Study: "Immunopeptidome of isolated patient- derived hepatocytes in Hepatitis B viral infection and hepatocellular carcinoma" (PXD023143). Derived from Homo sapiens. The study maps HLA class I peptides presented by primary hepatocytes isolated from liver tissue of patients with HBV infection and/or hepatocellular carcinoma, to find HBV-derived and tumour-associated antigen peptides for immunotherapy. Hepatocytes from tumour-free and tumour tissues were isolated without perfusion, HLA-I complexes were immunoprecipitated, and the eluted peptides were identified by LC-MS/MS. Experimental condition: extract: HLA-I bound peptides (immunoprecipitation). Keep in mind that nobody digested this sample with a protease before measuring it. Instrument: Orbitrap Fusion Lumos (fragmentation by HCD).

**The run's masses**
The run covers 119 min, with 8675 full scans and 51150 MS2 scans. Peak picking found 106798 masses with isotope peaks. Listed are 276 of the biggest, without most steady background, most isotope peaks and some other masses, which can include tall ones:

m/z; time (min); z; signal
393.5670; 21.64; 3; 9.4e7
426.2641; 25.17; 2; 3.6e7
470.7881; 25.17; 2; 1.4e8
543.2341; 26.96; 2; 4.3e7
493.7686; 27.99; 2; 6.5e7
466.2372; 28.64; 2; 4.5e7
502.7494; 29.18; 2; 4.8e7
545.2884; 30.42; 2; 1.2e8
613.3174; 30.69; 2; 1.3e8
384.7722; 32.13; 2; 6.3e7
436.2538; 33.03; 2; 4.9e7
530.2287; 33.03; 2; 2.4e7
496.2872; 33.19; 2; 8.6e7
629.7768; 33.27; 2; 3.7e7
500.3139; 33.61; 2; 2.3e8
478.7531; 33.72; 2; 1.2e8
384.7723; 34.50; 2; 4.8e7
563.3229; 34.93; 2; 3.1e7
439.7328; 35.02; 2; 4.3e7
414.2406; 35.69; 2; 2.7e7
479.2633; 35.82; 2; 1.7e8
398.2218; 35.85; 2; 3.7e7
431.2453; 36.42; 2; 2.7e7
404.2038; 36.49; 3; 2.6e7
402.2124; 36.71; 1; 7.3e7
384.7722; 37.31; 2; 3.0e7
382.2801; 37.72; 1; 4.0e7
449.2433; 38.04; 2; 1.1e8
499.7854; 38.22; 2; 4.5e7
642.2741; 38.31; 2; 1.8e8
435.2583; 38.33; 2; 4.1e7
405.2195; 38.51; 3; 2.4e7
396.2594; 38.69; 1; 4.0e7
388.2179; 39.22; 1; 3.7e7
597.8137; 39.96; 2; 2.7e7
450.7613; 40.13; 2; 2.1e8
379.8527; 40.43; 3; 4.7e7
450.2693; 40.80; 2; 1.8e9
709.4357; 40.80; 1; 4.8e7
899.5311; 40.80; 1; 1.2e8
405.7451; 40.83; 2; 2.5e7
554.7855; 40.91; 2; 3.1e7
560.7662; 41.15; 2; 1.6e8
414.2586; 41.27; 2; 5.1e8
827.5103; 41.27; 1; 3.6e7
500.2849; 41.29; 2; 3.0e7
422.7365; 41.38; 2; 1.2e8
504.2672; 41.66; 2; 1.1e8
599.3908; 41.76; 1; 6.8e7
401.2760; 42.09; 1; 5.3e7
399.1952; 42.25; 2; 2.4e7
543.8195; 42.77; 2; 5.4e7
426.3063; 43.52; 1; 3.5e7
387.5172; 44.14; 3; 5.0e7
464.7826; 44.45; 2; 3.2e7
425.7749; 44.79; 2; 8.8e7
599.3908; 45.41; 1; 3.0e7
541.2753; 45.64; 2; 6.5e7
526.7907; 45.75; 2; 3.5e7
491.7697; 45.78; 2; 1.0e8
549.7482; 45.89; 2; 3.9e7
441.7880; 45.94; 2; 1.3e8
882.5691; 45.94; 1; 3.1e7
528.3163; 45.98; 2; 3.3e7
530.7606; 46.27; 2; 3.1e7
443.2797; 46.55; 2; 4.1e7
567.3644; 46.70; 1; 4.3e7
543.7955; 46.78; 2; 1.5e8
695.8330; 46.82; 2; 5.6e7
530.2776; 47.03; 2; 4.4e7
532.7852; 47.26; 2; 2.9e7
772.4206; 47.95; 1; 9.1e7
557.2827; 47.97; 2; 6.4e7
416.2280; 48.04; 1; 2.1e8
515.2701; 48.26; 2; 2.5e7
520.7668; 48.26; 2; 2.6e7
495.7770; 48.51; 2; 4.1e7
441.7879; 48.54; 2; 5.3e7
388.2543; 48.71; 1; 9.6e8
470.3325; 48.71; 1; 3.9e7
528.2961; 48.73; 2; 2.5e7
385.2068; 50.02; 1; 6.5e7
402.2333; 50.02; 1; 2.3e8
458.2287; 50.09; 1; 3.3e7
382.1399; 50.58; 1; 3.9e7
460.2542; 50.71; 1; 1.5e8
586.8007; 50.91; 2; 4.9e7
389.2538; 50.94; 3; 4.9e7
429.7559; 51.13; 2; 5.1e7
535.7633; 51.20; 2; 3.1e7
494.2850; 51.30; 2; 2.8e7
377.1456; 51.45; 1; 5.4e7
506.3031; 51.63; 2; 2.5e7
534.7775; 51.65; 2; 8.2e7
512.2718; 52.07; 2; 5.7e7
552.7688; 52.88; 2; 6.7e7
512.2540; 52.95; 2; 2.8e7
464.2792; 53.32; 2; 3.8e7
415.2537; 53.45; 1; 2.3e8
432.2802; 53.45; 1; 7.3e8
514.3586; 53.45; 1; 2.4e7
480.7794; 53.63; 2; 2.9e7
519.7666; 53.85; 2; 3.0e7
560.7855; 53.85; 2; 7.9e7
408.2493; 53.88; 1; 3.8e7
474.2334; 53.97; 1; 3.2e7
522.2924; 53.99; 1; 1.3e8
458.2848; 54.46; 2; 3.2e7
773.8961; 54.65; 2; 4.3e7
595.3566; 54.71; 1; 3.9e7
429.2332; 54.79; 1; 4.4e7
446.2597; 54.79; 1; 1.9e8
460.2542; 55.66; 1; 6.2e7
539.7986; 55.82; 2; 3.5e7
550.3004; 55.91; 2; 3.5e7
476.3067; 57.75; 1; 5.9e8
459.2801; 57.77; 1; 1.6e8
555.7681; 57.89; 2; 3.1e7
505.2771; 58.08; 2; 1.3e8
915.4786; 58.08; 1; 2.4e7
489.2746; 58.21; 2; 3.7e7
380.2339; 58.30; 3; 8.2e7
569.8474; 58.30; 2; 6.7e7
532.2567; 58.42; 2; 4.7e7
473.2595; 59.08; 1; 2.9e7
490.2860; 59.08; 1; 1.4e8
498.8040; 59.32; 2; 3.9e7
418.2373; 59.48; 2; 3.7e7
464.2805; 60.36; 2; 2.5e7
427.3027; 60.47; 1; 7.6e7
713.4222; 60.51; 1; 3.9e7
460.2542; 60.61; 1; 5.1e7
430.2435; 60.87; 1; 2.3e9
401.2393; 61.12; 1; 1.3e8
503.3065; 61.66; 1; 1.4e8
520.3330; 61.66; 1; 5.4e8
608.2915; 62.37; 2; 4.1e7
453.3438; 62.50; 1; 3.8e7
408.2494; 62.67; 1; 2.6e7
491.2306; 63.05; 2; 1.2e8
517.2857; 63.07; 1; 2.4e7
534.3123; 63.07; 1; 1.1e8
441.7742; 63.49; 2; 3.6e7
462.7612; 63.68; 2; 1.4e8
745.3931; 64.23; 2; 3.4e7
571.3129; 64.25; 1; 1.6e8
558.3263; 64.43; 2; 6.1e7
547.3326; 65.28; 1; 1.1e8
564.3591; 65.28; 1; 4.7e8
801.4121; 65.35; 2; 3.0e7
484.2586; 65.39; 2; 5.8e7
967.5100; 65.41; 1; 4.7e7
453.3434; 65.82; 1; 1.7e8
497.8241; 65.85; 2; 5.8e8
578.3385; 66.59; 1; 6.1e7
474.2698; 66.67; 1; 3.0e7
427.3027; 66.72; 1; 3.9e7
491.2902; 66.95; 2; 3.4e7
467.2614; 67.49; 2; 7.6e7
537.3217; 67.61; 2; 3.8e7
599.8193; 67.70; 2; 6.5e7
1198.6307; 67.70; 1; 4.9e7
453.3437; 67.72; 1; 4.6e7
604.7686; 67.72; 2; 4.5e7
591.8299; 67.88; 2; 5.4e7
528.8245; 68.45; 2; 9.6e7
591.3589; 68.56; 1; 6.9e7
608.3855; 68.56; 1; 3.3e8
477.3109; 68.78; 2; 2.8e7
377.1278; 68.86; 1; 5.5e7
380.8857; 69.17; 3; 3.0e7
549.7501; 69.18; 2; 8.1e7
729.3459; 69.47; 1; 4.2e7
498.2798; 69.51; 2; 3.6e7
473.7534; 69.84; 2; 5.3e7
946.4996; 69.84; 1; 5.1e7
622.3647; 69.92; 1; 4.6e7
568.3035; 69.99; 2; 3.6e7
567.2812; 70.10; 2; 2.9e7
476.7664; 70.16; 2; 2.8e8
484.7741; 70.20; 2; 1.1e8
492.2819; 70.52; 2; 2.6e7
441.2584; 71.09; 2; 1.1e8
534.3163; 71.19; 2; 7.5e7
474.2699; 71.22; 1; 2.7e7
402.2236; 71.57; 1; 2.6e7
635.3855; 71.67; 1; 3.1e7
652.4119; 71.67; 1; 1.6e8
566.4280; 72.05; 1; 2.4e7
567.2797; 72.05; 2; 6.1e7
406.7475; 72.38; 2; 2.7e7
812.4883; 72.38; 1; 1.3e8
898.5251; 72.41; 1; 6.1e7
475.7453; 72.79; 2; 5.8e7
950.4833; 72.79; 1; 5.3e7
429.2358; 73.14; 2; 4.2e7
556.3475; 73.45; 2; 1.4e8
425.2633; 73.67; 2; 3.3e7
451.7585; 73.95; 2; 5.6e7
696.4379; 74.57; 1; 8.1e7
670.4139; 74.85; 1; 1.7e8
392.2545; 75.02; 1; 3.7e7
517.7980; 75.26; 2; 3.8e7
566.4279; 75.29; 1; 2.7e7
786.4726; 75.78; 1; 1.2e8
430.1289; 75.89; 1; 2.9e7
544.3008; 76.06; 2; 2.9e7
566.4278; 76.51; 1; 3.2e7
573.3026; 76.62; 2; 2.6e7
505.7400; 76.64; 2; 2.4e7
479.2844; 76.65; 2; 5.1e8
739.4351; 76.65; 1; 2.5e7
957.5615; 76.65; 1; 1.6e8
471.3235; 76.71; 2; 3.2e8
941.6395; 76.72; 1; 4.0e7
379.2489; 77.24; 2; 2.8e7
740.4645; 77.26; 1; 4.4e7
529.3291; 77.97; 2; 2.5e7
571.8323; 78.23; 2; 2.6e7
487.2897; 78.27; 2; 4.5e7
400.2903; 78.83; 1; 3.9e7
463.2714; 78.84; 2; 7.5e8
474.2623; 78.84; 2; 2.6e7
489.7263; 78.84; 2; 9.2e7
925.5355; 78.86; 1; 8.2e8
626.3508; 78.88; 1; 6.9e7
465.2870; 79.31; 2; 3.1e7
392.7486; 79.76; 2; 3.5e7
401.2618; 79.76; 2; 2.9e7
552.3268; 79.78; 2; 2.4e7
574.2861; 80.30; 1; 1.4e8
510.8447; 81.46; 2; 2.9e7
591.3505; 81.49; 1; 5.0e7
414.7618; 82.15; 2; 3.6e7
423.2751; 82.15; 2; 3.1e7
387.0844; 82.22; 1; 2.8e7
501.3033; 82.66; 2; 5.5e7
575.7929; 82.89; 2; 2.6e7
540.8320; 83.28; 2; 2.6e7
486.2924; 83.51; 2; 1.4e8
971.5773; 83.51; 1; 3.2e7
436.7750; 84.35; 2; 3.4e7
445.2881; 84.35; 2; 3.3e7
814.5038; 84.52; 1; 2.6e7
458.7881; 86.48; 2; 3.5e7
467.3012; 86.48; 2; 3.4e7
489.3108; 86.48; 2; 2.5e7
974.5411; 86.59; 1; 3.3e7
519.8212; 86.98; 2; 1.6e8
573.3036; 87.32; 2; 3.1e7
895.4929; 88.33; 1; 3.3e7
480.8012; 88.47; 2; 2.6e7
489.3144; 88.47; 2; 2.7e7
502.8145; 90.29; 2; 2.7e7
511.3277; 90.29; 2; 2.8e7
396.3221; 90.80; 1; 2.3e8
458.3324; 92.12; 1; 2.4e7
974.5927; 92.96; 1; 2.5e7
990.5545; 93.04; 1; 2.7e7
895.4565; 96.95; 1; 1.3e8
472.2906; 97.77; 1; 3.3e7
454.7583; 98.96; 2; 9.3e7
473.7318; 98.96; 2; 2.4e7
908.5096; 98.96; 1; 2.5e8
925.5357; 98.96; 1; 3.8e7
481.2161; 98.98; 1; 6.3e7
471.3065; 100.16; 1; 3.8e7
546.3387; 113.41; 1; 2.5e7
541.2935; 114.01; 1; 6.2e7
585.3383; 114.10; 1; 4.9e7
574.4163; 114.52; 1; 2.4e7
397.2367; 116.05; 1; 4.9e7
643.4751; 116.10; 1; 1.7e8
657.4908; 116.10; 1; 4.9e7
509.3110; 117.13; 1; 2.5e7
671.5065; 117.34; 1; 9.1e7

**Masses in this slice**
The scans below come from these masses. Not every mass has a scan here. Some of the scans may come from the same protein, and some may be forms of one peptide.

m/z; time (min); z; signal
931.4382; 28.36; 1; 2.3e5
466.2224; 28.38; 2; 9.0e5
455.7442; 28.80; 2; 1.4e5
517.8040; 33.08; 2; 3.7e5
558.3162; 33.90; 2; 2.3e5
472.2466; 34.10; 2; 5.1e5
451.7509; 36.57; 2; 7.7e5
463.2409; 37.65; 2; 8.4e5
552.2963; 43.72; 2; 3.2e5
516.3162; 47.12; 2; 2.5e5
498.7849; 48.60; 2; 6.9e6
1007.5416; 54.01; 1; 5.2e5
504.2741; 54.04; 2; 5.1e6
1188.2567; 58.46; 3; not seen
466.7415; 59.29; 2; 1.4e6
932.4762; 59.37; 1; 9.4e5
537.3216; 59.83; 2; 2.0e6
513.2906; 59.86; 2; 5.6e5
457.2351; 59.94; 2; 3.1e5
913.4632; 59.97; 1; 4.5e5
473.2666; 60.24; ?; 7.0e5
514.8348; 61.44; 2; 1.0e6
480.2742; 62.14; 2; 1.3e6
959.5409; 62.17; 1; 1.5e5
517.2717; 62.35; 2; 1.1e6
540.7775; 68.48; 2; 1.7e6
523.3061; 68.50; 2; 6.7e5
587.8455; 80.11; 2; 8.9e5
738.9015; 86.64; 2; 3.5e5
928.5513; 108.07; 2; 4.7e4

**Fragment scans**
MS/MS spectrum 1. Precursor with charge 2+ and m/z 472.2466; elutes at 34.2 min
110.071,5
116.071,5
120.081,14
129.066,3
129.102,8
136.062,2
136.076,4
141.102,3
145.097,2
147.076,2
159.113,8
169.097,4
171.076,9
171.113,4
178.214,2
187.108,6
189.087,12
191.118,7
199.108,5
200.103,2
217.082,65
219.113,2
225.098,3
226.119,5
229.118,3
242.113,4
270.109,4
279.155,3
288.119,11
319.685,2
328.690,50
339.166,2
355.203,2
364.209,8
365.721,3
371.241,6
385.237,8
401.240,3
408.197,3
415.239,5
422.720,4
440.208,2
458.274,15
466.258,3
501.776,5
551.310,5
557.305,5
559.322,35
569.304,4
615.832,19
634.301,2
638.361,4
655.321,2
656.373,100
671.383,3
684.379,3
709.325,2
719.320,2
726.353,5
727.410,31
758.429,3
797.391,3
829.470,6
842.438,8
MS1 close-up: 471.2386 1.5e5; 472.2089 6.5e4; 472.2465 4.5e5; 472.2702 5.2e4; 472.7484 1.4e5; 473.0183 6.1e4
Leading candidate: TDAPTSPRV [high, 99%]
From: Serine/threonine-protein phosphatase 6 regulatory subunit 1 (PPP6R1, Q9UPN7)
What each peak is:
internal AP-CO	141.102
internal AP	169.097
internal PT-CO	171.113
a2	189.087
internal PT	199.108
b2	217.082
b3-H2O	270.109
b3	288.119
y6-H2O++	319.685
y6++	328.690
y7-H2O++	355.203
y7++	364.209
y3	371.241
y4	458.274
y5	559.322
y6-H2O	638.361
y6	656.373
y7	727.410
y8	842.438

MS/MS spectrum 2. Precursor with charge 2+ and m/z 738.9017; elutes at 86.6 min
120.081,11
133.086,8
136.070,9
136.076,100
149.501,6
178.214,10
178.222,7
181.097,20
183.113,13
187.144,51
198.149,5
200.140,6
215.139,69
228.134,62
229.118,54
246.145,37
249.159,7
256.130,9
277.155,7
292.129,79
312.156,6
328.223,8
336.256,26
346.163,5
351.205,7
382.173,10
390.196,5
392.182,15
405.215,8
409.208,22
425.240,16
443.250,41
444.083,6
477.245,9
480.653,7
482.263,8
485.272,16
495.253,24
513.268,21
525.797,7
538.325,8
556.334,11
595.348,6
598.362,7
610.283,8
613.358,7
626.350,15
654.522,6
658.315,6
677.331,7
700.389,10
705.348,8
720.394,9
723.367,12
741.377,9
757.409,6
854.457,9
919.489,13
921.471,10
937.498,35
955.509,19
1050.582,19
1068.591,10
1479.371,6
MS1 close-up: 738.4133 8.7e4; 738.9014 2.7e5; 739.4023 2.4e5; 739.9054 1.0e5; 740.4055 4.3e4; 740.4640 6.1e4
Leading candidate: TLIDIGSGPTIYQV [high, 99%]
From: Indolethylamine N-methyltransferase (INMT, O95050)
What each peak is:
immonium Y	136.076
a2	187.144
b2	215.139
y2-H2O	228.134
y2-NH3	229.118
y2	246.145
internal IY-CO	249.159
internal GPT	256.130
internal IY	277.155
internal YQ	292.129
b3	328.223
y3-NH3	392.182
internal IYQ	405.215
y3	409.208
b4-H2O	425.240
b4	443.250
b5-H2O	538.325
b5	556.334
b6-H2O	595.348
b6	613.358
b7	700.389
y6	720.394
b8	757.409
b9	854.457
y9	921.471
b10-H2O	937.498
b10	955.509
b11-H2O	1050.582
b11	1068.591

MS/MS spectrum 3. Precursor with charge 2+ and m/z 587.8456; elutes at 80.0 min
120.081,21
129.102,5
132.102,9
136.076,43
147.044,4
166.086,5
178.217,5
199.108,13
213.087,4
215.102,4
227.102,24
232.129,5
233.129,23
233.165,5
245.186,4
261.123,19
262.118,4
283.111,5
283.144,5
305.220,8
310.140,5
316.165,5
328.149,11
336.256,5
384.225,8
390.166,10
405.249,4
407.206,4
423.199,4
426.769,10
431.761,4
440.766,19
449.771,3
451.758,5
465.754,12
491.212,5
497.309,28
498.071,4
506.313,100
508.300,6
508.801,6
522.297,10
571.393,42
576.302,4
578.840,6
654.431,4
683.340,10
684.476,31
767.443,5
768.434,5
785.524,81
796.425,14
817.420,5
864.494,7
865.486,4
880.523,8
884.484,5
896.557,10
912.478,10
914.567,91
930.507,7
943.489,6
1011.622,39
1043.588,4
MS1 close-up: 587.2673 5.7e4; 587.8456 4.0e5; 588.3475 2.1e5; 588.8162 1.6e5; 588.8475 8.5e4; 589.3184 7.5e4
Leading candidate: YPETLGRLLI [high, 99%]
From: SEC14-like protein 1 (SEC14L1, Q92503) (or a close relative)
What each peak is:
y1	132.102
immonium Y	136.076
internal PE-CO	199.108
internal PE	227.102
a2	233.129
y2	245.186
b2	261.123
internal PET-H2O	310.140
internal PET	328.149
b3	390.166
b8++	465.754
b4	491.212
y9-H2O++	497.309
y9++	506.313
b9++	522.297
y5	571.393
precursor-H2O++	578.840
y6	684.476
y7	785.524
b7	817.420
y8-H2O	896.557
y8	914.567
b8	930.507
y9	1011.622
b9	1043.588

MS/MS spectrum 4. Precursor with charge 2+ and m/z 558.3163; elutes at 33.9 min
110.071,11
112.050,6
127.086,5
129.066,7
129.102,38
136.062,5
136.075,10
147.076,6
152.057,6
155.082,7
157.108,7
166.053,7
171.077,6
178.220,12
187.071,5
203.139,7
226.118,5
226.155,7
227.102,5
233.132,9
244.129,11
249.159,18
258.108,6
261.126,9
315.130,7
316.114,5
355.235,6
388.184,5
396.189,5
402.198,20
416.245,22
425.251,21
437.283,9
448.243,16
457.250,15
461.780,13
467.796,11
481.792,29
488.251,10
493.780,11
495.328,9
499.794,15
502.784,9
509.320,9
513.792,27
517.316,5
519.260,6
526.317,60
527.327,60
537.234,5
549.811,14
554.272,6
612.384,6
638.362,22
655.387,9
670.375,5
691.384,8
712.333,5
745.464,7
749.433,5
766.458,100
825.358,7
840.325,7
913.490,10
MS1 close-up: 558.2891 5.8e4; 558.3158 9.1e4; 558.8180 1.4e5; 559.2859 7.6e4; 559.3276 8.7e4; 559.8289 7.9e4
Leading candidate: RPAALEKM[Oxidation]IA [high, 99%]
From: Ubiquitin carboxyl-terminal hydrolase 34 (USP34, Q70CQ2)
What each peak is:
y2	203.139
b8-H2O++	448.243
b8++	457.250
b5	509.320
b9++	513.792
precursor-CH4SO++	526.317
b6	638.362
b7-NH3	749.433
b7	766.458
b8	913.490

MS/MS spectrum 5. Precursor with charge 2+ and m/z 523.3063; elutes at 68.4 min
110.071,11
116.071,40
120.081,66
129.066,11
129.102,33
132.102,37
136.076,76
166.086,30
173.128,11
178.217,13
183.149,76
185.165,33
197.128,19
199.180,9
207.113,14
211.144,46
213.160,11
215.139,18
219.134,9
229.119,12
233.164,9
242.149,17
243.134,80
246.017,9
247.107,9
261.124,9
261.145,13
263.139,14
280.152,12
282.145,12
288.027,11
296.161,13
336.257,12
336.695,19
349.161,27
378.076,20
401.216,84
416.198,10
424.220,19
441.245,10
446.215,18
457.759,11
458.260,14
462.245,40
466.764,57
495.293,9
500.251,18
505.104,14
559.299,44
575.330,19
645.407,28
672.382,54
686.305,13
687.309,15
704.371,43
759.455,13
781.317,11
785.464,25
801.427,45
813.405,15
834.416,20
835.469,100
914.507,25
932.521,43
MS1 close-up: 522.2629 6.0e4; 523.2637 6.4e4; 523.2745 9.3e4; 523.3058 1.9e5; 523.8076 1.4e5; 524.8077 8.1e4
Leading candidate: LPPNHILEI [high, 99%]
From: Non-receptor tyrosine-protein kinase TYK2 (TYK2, P29597)
What each peak is:
immonium H	110.071
y1	132.102
a2	183.149
b2	211.144
y2-H2O	243.134
y2	261.145
b5++	280.152
b6++	336.695
internal PNH	349.161
internal PPNH	446.215
b8++	457.759
internal PNHI	462.245
y8++	466.764
b5	559.299
internal PNHIL	575.330
b6	672.382
internal PNHILE	704.371
b7	785.464
y7	835.469
b8	914.507
y8	932.521

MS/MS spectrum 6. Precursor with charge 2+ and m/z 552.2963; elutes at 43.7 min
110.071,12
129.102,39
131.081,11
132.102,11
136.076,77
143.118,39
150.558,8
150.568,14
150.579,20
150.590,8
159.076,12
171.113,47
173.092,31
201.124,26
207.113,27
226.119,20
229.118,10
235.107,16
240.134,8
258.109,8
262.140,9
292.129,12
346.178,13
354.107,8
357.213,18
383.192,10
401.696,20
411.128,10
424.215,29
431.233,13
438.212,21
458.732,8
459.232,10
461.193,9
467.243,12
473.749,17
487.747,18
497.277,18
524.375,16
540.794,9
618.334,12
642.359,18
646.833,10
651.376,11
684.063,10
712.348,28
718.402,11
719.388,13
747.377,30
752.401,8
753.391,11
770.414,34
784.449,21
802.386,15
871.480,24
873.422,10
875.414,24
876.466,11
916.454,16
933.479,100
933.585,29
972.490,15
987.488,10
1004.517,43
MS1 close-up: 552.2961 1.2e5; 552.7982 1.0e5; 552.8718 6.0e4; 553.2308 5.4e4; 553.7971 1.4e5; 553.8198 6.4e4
Leading candidate: VAYQREPQI [high, 99%]
From: Nucleolar protein 6 (NOL6, Q9H6R4)
What each peak is:
y1	132.102
immonium Y	136.076
a2	143.118
b2	171.113
internal AY-CO	207.113
internal PQ	226.119
internal AY	235.107
internal YQ	292.129
y3	357.213
y7-NH3++	458.732
y7++	467.243
b5	618.334
y5	642.359
a6	719.388
b6	747.377
y6-H2O	752.401
y6-NH3	753.391
y6	770.414
y7-NH3	916.454
y7	933.479
b8	972.490
y8-NH3	987.488
y8	1004.517

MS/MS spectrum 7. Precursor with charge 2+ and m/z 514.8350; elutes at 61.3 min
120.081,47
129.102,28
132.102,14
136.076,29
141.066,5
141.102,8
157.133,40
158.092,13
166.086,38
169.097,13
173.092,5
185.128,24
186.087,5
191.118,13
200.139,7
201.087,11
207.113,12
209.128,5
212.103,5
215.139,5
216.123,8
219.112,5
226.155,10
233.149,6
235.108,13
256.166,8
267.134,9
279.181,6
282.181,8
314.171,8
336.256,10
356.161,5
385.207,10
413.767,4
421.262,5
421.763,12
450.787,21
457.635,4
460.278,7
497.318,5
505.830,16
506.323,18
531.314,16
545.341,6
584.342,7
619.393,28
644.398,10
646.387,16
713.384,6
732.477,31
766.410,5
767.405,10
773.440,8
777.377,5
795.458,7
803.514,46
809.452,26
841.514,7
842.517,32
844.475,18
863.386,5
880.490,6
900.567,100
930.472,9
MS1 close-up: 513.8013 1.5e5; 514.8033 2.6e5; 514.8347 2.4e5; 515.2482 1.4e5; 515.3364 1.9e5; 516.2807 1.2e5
Leading candidate: KPAIIFRIA [high, 99%]
From: Host cell factor 1 (HCFC1, P51610)
What each peak is:
immonium F	120.081
b2-NH3	209.128
b2	226.155
b3-H2O	279.181
internal PAI	282.181
b7++	413.767
y8++	450.787
precursor-H2O++	505.830
precursor-NH3++	506.323
y5	619.393
y6	732.477
y7	803.514
y8	900.567
Likely also present: ALAEIAKAEL/2 at m/z 514.80, with y1 132.102, b2 185.128, b3 256.166, b4 385.207, y4 460.278, y5 531.314, y6 644.398, y7 773.440, y8 844.475

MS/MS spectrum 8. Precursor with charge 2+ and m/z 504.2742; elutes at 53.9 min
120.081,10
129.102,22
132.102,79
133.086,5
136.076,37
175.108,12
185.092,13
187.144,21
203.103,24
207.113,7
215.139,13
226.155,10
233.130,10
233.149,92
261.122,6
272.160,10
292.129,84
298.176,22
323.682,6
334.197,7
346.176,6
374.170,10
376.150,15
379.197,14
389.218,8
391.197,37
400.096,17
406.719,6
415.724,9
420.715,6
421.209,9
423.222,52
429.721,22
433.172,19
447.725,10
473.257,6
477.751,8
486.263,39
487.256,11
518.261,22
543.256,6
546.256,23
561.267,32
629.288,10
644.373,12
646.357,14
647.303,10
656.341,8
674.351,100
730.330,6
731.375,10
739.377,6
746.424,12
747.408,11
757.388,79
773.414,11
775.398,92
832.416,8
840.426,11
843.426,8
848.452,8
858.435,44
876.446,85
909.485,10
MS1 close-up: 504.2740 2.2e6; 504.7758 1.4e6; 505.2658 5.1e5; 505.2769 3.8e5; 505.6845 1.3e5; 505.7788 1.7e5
Leading candidate: KPYDGITTI [high, 99%]
From: Nuclear receptor corepressor 1 (NCOR1, O75376)
What each peak is:
y1	132.102
immonium Y	136.076
internal TT-CO	175.108
internal TT-H2O	185.092
internal TT	203.103
y2-H2O	215.139
b2	226.155
internal PY-CO	233.130
y2	233.149
internal PY	261.122
internal GIT	272.160
y3	334.197
internal PYD	376.150
b7-H2O++	379.197
b3	389.218
b8-H2O++	429.721
internal PYDG	433.172
b5-H2O	543.256
internal PYDGI	546.256
b5	561.267
a6	646.357
internal PYDGIT	647.303
b6-H2O	656.341
b6	674.351
a7	747.408
b7-H2O	757.388
b7	775.398
a8	848.452
b8-H2O	858.435
b8	876.446

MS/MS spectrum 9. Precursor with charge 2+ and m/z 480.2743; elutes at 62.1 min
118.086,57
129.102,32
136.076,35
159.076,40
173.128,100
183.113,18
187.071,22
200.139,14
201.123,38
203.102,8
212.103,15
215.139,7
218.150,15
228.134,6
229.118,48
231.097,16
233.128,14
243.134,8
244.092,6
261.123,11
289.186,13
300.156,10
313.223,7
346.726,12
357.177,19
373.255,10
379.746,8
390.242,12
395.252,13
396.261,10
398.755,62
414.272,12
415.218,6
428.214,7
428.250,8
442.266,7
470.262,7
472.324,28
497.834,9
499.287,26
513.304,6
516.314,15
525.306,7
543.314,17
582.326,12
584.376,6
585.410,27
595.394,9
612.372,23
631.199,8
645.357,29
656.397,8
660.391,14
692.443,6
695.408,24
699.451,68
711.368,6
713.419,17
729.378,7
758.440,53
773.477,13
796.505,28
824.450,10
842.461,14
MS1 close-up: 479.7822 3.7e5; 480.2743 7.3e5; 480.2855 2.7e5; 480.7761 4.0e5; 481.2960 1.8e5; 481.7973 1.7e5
Leading candidate: DALKAITEV [high, 99%]
From: FERM, ARHGEF and pleckstrin domain-containing protein 2 (FARP2, O94887)
What each peak is:
y1	118.086
a2	159.076
b2	187.071
y2-H2O	229.118
b3	300.156
internal ALK	313.223
internal KAIT	414.272
internal AITE	415.218
b4	428.250
b5	499.287
a6	584.376
b6	612.372
y6	660.391
b7-H2O	695.408
b7	713.419
y7	773.477
b8-H2O	824.450
b8	842.461

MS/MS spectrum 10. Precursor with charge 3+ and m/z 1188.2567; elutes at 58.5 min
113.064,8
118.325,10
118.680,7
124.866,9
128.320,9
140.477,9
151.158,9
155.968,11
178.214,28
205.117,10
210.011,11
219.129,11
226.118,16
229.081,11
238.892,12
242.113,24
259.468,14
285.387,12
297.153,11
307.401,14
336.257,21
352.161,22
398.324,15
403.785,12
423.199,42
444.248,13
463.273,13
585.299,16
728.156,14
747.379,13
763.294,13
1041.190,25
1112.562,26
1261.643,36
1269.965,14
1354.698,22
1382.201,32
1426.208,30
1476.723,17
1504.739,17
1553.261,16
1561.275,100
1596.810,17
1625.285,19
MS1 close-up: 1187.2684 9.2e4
Leading candidate: no peptide assigned

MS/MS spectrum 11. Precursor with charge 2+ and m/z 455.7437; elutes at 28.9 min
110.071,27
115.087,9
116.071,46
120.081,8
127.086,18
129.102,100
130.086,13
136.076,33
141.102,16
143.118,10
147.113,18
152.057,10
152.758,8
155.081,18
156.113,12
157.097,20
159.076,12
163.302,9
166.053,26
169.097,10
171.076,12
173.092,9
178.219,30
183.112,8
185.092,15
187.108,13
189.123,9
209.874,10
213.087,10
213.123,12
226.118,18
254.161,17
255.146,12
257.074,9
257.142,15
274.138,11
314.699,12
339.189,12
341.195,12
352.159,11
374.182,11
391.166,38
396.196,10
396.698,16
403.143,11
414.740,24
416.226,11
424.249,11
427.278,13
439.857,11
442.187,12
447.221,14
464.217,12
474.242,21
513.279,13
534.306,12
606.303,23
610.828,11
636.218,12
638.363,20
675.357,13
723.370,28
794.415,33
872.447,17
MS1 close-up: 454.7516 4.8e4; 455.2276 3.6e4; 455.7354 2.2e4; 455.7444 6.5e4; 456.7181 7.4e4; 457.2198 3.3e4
Leading candidate: no reliable match

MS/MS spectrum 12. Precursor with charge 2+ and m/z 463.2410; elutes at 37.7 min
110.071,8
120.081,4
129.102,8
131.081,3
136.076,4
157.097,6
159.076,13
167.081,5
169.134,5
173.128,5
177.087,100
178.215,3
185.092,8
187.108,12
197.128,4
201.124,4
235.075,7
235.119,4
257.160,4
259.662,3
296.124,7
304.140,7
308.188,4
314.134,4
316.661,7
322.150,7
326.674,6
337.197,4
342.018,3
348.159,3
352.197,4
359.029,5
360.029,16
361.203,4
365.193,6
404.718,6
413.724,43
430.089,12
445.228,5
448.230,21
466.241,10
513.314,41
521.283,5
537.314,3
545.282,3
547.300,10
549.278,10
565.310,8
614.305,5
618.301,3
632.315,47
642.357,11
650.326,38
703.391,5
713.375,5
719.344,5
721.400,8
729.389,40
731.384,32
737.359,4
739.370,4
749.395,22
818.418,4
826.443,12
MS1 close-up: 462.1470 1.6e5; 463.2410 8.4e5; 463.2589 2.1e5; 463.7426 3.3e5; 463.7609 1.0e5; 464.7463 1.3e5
Leading candidate: SPHGGLTVSA [high, 99%]
From: Motile sperm domain-containing protein 2 (MOSPD2, Q8NHP6)
What each peak is:
immonium H	110.071
a2	157.097
y2-H2O	159.076
b2-H2O	167.081
internal TV-CO	173.128
y2	177.087
b2	185.092
internal VS	187.108
internal TV	201.124
internal PH	235.119
b3-H2O	304.140
b7-H2O++	316.661
b3	322.150
internal HGGL	365.193
a6	521.283
b6	549.278
b7-H2O	632.315
b7	650.326
a8	721.400
b8-H2O	731.384
b8	749.395
b9-H2O	818.418

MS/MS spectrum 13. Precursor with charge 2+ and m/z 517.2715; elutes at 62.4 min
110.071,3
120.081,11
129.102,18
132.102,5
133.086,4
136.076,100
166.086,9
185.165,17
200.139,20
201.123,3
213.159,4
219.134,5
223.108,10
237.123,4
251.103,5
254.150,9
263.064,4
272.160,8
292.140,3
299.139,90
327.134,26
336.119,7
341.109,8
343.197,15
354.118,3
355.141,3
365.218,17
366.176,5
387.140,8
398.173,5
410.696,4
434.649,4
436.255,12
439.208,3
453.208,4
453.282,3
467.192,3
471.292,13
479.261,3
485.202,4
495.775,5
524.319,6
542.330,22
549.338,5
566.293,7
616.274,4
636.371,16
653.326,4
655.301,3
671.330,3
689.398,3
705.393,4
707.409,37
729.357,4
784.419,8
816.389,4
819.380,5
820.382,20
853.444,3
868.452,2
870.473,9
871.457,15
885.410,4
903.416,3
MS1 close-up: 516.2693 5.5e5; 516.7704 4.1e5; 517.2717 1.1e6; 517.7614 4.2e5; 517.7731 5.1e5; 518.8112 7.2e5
Leading candidate: YYASIAKAF [high, 99%]
From: Medium-chain specific acyl-CoA dehydrogenase, mitochondrial (ACADM, P11310)
What each peak is:
immonium F	120.081
immonium Y	136.076
y1	166.086
internal AK	200.139
internal SI	201.123
y2	237.123
internal ASI-H2O	254.150
internal ASI	272.160
a2	299.139
b2	327.134
internal ASIA	343.197
y3	365.218
b3	398.173
y4	436.255
b4-H2O	467.192
b4	485.202
y5	549.338
y6	636.371
y7-H2O	689.398
y7	707.409
y8-NH3	853.444
b8	868.452
y8	870.473

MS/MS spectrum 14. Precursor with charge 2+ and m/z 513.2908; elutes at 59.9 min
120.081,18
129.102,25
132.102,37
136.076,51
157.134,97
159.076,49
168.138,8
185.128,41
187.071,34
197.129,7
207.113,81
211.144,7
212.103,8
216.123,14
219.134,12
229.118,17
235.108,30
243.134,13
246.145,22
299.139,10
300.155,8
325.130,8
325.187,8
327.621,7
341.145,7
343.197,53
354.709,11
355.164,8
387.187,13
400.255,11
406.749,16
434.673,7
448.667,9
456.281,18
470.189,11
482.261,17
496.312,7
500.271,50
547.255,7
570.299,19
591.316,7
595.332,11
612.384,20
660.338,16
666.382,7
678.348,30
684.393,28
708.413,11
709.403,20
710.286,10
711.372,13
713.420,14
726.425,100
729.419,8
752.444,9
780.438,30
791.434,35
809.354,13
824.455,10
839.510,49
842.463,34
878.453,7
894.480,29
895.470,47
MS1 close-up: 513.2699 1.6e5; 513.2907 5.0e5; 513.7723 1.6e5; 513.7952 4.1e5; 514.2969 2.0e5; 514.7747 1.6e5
Leading candidate: DALNRPLNI [high, 99%]
From: Transportin-2 (TNPO2, O14787)
What each peak is:
y1	132.102
a2	159.076
b2	187.071
y2-NH3	229.118
y2	246.145
b3	300.155
internal PLN	325.187
y4	456.281
b5	570.299
y5	612.384
y6-NH3	709.403
y6	726.425
a7	752.444
b7	780.438
y7	839.510
b8	894.480

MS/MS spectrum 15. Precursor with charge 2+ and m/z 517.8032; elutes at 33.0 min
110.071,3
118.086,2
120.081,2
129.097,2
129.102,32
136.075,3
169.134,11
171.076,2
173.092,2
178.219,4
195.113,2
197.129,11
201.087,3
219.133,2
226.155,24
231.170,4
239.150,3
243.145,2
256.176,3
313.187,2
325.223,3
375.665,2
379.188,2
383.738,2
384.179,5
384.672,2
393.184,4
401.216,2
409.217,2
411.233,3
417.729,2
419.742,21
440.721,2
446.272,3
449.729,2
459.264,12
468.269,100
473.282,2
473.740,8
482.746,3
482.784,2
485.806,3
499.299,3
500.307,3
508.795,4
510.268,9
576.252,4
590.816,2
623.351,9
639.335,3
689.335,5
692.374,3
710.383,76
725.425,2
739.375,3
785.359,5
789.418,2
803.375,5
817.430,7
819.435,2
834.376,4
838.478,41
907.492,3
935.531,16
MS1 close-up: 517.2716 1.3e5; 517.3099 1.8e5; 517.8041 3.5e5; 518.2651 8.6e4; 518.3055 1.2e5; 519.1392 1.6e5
Leading candidate: VPKSLYRTA [high, 99%]
From: SEC14-like protein 1 (SEC14L1, Q92503)
What each peak is:
immonium Y	136.075
a2	169.134
y2-H2O	173.092
b2	197.129
internal PK	226.155
internal PKS	313.187
b3	325.223
y7-NH3++	411.233
y7++	419.742
y8-H2O++	459.264
y8++	468.269
b8++	473.282
precursor-H2O++	508.795
y4	510.268
y5	623.351
y6-H2O	692.374
y6	710.383
y7	838.478
y8	935.531

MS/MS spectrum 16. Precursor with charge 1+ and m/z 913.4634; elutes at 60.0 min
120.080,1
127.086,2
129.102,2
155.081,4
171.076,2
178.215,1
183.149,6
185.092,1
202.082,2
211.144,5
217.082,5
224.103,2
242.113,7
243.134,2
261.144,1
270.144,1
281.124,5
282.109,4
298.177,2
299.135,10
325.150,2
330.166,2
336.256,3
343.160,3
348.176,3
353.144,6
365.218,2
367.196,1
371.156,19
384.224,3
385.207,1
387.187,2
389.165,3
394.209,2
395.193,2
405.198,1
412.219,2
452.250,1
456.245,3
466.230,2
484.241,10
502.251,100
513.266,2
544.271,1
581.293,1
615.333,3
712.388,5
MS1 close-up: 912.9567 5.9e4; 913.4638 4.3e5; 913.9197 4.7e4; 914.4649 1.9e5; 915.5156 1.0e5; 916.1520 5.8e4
Leading candidate: NSPLPGSEL [high, 99%]
From: Integrator complex subunit 6 (INTS6, Q9UL03) (or a close relative)
What each peak is:
internal PG-CO	127.086
internal PG	155.081
internal PL-CO	183.149
internal SP	185.092
b2	202.082
internal PL	211.144
internal SE	217.082
internal PGS-H2O	224.103
internal PGS	242.113
y2-H2O	243.134
y2	261.144
internal SPL	298.177
b3	299.135
y3-H2O	330.166
y3	348.176
internal PLPG	365.218
internal PGSE	371.156
a4	384.224
y4-H2O	387.187
b4-H2O	394.209
b4-NH3	395.193
y4	405.198
b4	412.219
internal PLPGS	452.250
y5-H2O	484.241
y5	502.251
internal PLPGSE	581.293
y6	615.333
y7	712.388

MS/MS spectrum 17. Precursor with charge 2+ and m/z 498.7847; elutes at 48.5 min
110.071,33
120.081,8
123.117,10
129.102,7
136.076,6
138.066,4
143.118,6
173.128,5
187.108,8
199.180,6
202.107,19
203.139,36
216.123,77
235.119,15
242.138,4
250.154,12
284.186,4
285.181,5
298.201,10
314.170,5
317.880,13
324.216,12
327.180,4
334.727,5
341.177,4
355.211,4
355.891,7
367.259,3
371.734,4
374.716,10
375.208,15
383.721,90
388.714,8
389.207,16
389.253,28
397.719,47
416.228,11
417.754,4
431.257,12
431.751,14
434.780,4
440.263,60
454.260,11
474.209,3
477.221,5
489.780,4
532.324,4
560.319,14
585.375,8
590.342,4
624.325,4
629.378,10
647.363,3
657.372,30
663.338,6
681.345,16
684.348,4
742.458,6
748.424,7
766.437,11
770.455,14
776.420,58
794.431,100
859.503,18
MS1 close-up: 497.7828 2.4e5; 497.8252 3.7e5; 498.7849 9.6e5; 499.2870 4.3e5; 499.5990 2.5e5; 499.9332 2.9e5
Leading candidate: HPKNFGLIA [high, 99%]
From: Nuclear receptor corepressor 1 (NCOR1, O75376) (or a close relative)
What each peak is:
immonium H	110.071
immonium F	120.081
y2	203.139
b2	235.119
b6++	341.177
b7-H2O++	388.714
b7-NH3++	389.207
b7++	397.719
b8++	454.260
precursor-H2O++	489.780
b5	624.325
internal PKNFGL	657.372
b6-H2O	663.338
b6	681.345
a7	766.437
b7-H2O	776.420
b7	794.431
y8	859.503

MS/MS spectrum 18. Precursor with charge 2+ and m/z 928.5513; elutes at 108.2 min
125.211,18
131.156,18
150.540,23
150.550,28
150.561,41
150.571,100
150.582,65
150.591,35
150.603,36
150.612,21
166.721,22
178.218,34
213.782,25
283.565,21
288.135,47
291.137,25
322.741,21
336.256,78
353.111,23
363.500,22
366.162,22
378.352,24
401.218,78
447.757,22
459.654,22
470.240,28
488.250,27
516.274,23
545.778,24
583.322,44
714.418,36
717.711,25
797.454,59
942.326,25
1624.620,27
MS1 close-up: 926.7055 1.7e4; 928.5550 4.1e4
Leading candidate: not identified

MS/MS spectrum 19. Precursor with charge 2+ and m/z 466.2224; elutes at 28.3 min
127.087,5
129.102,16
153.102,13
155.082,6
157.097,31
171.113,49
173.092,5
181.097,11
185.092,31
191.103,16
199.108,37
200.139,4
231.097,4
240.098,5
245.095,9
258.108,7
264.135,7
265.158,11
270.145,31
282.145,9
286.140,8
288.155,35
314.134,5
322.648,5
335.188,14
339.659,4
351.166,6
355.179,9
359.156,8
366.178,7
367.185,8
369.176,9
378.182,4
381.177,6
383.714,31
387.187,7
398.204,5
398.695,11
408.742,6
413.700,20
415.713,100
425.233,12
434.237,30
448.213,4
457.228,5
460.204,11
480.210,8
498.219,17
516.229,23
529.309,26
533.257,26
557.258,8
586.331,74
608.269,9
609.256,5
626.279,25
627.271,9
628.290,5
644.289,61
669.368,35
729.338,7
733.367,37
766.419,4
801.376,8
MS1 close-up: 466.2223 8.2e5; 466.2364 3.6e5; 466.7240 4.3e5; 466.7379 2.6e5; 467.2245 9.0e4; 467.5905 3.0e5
Leading candidate: SPTTEQPTA [high, 98%]
From: Host cell factor 1 (HCFC1, P51610)
What each peak is:
a2	157.097
y2-H2O	173.092
b2	185.092
y2	191.103
y3-H2O	270.145
b3	286.140
y3	288.155
internal TEQ	359.156
b4-H2O	369.176
b4	387.187
y4-H2O	398.204
internal TTEQ	460.204
b5-H2O	498.219
b5	516.229
internal PTTEQ	557.258
b6-H2O	626.279
y6-H2O	628.290
b6	644.289
y7-H2O	729.338

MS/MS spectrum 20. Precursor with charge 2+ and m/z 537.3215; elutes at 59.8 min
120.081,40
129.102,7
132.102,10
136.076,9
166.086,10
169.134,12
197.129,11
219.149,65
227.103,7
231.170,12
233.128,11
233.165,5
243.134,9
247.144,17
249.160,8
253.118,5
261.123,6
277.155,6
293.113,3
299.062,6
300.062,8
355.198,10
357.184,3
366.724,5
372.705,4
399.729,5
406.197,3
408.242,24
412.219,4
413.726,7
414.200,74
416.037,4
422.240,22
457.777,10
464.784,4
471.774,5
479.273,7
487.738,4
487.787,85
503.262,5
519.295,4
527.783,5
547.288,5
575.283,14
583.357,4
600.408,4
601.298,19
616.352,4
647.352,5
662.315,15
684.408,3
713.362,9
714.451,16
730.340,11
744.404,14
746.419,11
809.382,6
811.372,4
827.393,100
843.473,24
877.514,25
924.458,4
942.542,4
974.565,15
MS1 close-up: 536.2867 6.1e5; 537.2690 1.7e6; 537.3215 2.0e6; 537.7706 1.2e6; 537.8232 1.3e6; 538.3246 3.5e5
Leading candidate: VPYNKLQVI [high, 99%]
From: Complement C1s subcomponent (C1S, P09871)
What each peak is:
y1	132.102
immonium Y	136.076
a2	169.134
b2	197.129
y2	231.170
b7-NH3++	413.726
b7++	422.240
b8++	471.774
y8-NH3++	479.273
y8++	487.787
internal PYNK	503.262
internal YNKL	519.295
y5	600.408
y6	714.451
internal PYNKLQ	744.404
b7	843.473
y7	877.514
b8	942.542
y8	974.565

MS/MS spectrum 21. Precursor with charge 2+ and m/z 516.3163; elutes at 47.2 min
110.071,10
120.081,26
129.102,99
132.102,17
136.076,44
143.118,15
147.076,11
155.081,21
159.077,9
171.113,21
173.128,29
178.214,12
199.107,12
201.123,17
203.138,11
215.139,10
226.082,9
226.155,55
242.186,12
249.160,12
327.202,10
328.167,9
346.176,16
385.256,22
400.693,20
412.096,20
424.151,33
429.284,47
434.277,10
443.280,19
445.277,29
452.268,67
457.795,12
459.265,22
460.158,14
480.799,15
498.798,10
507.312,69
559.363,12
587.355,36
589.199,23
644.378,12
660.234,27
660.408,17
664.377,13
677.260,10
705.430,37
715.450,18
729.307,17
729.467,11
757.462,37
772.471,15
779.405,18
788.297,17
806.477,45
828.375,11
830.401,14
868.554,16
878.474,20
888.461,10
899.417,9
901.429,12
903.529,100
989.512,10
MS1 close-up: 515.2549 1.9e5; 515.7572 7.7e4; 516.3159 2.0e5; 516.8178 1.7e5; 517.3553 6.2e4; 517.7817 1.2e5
Leading candidate: KPTFIKGIGA [high, 99%]
From: DNA damage-binding protein 2 (DDB2, Q92466)
What each peak is:
immonium F	120.081
y2	147.076
b2	226.155
b3	327.202
internal PTF-H2O	328.167
internal PTF	346.176
b8-H2O++	434.277
b8++	443.280
y5	445.277
y9++	452.268
precursor-H2O++	507.312
a5	559.363
b5	587.355
internal PTFIKG	644.378
y7	705.430
b6	715.450
b7	772.471
y8	806.477
y9	903.529

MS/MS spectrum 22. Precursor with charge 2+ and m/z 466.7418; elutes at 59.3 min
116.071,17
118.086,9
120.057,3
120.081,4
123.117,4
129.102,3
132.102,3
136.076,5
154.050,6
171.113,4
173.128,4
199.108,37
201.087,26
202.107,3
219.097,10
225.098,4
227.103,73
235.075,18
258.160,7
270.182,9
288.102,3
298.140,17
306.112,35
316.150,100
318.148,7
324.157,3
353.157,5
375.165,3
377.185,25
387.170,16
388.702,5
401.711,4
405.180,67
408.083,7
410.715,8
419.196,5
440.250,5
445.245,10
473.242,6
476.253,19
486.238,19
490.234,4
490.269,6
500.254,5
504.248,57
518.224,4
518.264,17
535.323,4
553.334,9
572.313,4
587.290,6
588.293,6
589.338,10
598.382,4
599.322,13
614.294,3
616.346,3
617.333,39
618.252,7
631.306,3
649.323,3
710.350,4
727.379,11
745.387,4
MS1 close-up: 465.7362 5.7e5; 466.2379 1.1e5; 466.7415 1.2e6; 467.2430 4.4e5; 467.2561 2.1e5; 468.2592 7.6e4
Leading candidate: SM[Oxidation]AVVIPEA [high, 99%]
From: SEC14-like protein 1 (SEC14L1, Q92503)
What each peak is:
internal AV	171.113
internal PE-CO	199.108
y2-H2O	201.087
y2	219.097
internal PE	227.103
b2	235.075
internal AVV	270.182
b3-H2O	288.102
y3-H2O	298.140
b3	306.112
y3	316.150
internal M[Oxidation]AV	318.148
a4	377.185
b4-H2O	387.170
b4	405.180
b5-CH4SO	440.250
a5	476.253
b5-H2O	486.238
b5	504.248
b6-CH4SO	553.334
a6	589.338
b6-H2O	599.322
b6	617.333

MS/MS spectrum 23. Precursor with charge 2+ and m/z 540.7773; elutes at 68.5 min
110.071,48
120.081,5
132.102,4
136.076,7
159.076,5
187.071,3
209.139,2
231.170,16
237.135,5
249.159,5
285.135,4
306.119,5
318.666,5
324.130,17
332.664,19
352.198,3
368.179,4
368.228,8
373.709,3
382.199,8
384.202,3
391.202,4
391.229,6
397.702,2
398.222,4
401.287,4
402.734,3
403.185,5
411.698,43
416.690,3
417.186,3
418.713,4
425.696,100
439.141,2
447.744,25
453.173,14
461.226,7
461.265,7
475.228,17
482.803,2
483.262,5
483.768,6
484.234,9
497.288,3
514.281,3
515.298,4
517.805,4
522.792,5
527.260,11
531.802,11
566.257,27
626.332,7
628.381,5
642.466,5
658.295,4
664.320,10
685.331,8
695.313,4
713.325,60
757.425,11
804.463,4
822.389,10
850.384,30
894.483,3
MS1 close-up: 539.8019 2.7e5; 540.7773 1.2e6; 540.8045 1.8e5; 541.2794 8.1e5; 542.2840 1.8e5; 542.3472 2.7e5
Leading candidate: DAHELFHVI [high, 99%]
From: Ubiquitin carboxyl-terminal hydrolase 30 (USP30, Q70CQ3)
What each peak is:
immonium H	110.071
immonium F	120.081
y1	132.102
a2	159.076
b2	187.071
internal HV-CO	209.139
y2	231.170
internal HV	237.135
internal FH	285.135
b3-H2O	306.119
b3	324.130
y3	368.228
internal FHV	384.202
b7-H2O++	416.690
b7++	425.696
y7++	447.744
b4	453.173
b8++	475.228
y8++	483.262
y4-H2O	497.288
y4	515.298
internal HELF	527.260
b5	566.257
y5	628.381
a6	685.331
b6-H2O	695.313
b6	713.325
y6	757.425
a7	822.389
b7	850.384
y7	894.483

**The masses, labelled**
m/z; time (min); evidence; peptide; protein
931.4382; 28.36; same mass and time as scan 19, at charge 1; SPTTEQPTA; HCFC1
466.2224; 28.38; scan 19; SPTTEQPTA; HCFC1
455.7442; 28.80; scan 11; unknown; -
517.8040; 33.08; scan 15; VPKSLYRTA; SEC14L1
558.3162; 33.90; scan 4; RPAALEKM[Oxidation]IA; USP34
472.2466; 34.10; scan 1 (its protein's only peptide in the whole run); TDAPTSPRV; PPP6R1 (rests on one peptide)
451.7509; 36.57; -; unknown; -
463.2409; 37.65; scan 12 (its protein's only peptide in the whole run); SPHGGLTVSA; MOSPD2 (rests on one peptide)
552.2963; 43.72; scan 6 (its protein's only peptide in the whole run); VAYQREPQI; NOL6 (rests on one peptide)
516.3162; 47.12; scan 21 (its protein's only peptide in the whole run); KPTFIKGIGA; DDB2 (rests on one peptide)
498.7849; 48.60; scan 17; HPKNFGLIA; NCOR1 (or a close relative)
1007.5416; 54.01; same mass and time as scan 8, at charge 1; KPYDGITTI; NCOR1
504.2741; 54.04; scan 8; KPYDGITTI; NCOR1
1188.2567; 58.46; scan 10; unknown; -
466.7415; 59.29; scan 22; SM[Oxidation]AVVIPEA; SEC14L1
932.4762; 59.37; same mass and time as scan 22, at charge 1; SM[Oxidation]AVVIPEA; SEC14L1
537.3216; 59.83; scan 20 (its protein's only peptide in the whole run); VPYNKLQVI; C1S (rests on one peptide)
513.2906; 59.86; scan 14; DALNRPLNI; TNPO2
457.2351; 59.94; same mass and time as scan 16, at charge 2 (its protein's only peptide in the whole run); NSPLPGSEL; INTS6 (or a close relative) (rests on one peptide)
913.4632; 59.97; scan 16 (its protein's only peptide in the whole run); NSPLPGSEL; INTS6 (or a close relative) (rests on one peptide)
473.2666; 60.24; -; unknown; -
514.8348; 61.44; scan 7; KPAIIFRIA; HCFC1
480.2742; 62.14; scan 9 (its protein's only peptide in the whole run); DALKAITEV; FARP2 (rests on one peptide)
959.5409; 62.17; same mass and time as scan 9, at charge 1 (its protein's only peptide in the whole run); DALKAITEV; FARP2 (rests on one peptide)
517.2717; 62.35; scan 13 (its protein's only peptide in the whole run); YYASIAKAF; ACADM (rests on one peptide)
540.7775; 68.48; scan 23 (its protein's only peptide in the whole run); DAHELFHVI; USP30 (rests on one peptide)
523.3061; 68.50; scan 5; LPPNHILEI; TYK2
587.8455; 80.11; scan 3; YPETLGRLLI; SEC14L1 (or a close relative)
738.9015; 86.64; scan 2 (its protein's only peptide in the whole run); TLIDIGSGPTIYQV; INMT (rests on one peptide)
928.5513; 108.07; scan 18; unknown; -

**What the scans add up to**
- Scans 3, 15 and 22: 3 peptides of SEC14-like protein 1 (SEC14L1, Q92503). These scans cover residues 203-211, 425-434 and 501-509 of its 715 residues. 1 of the peptides could also come from a close relative.
- Scans 7 and 19: 2 peptides of Host cell factor 1 (HCFC1, P51610). These scans cover residues 984-992 and 1976-1984 of its 2035 residues.
- Scans 8 and 17: 2 peptides of Nuclear receptor corepressor 1 (NCOR1, O75376). These scans cover residues 455-463 and 1336-1344 of its 2440 residues. 1 of the peptides could also come from a close relative.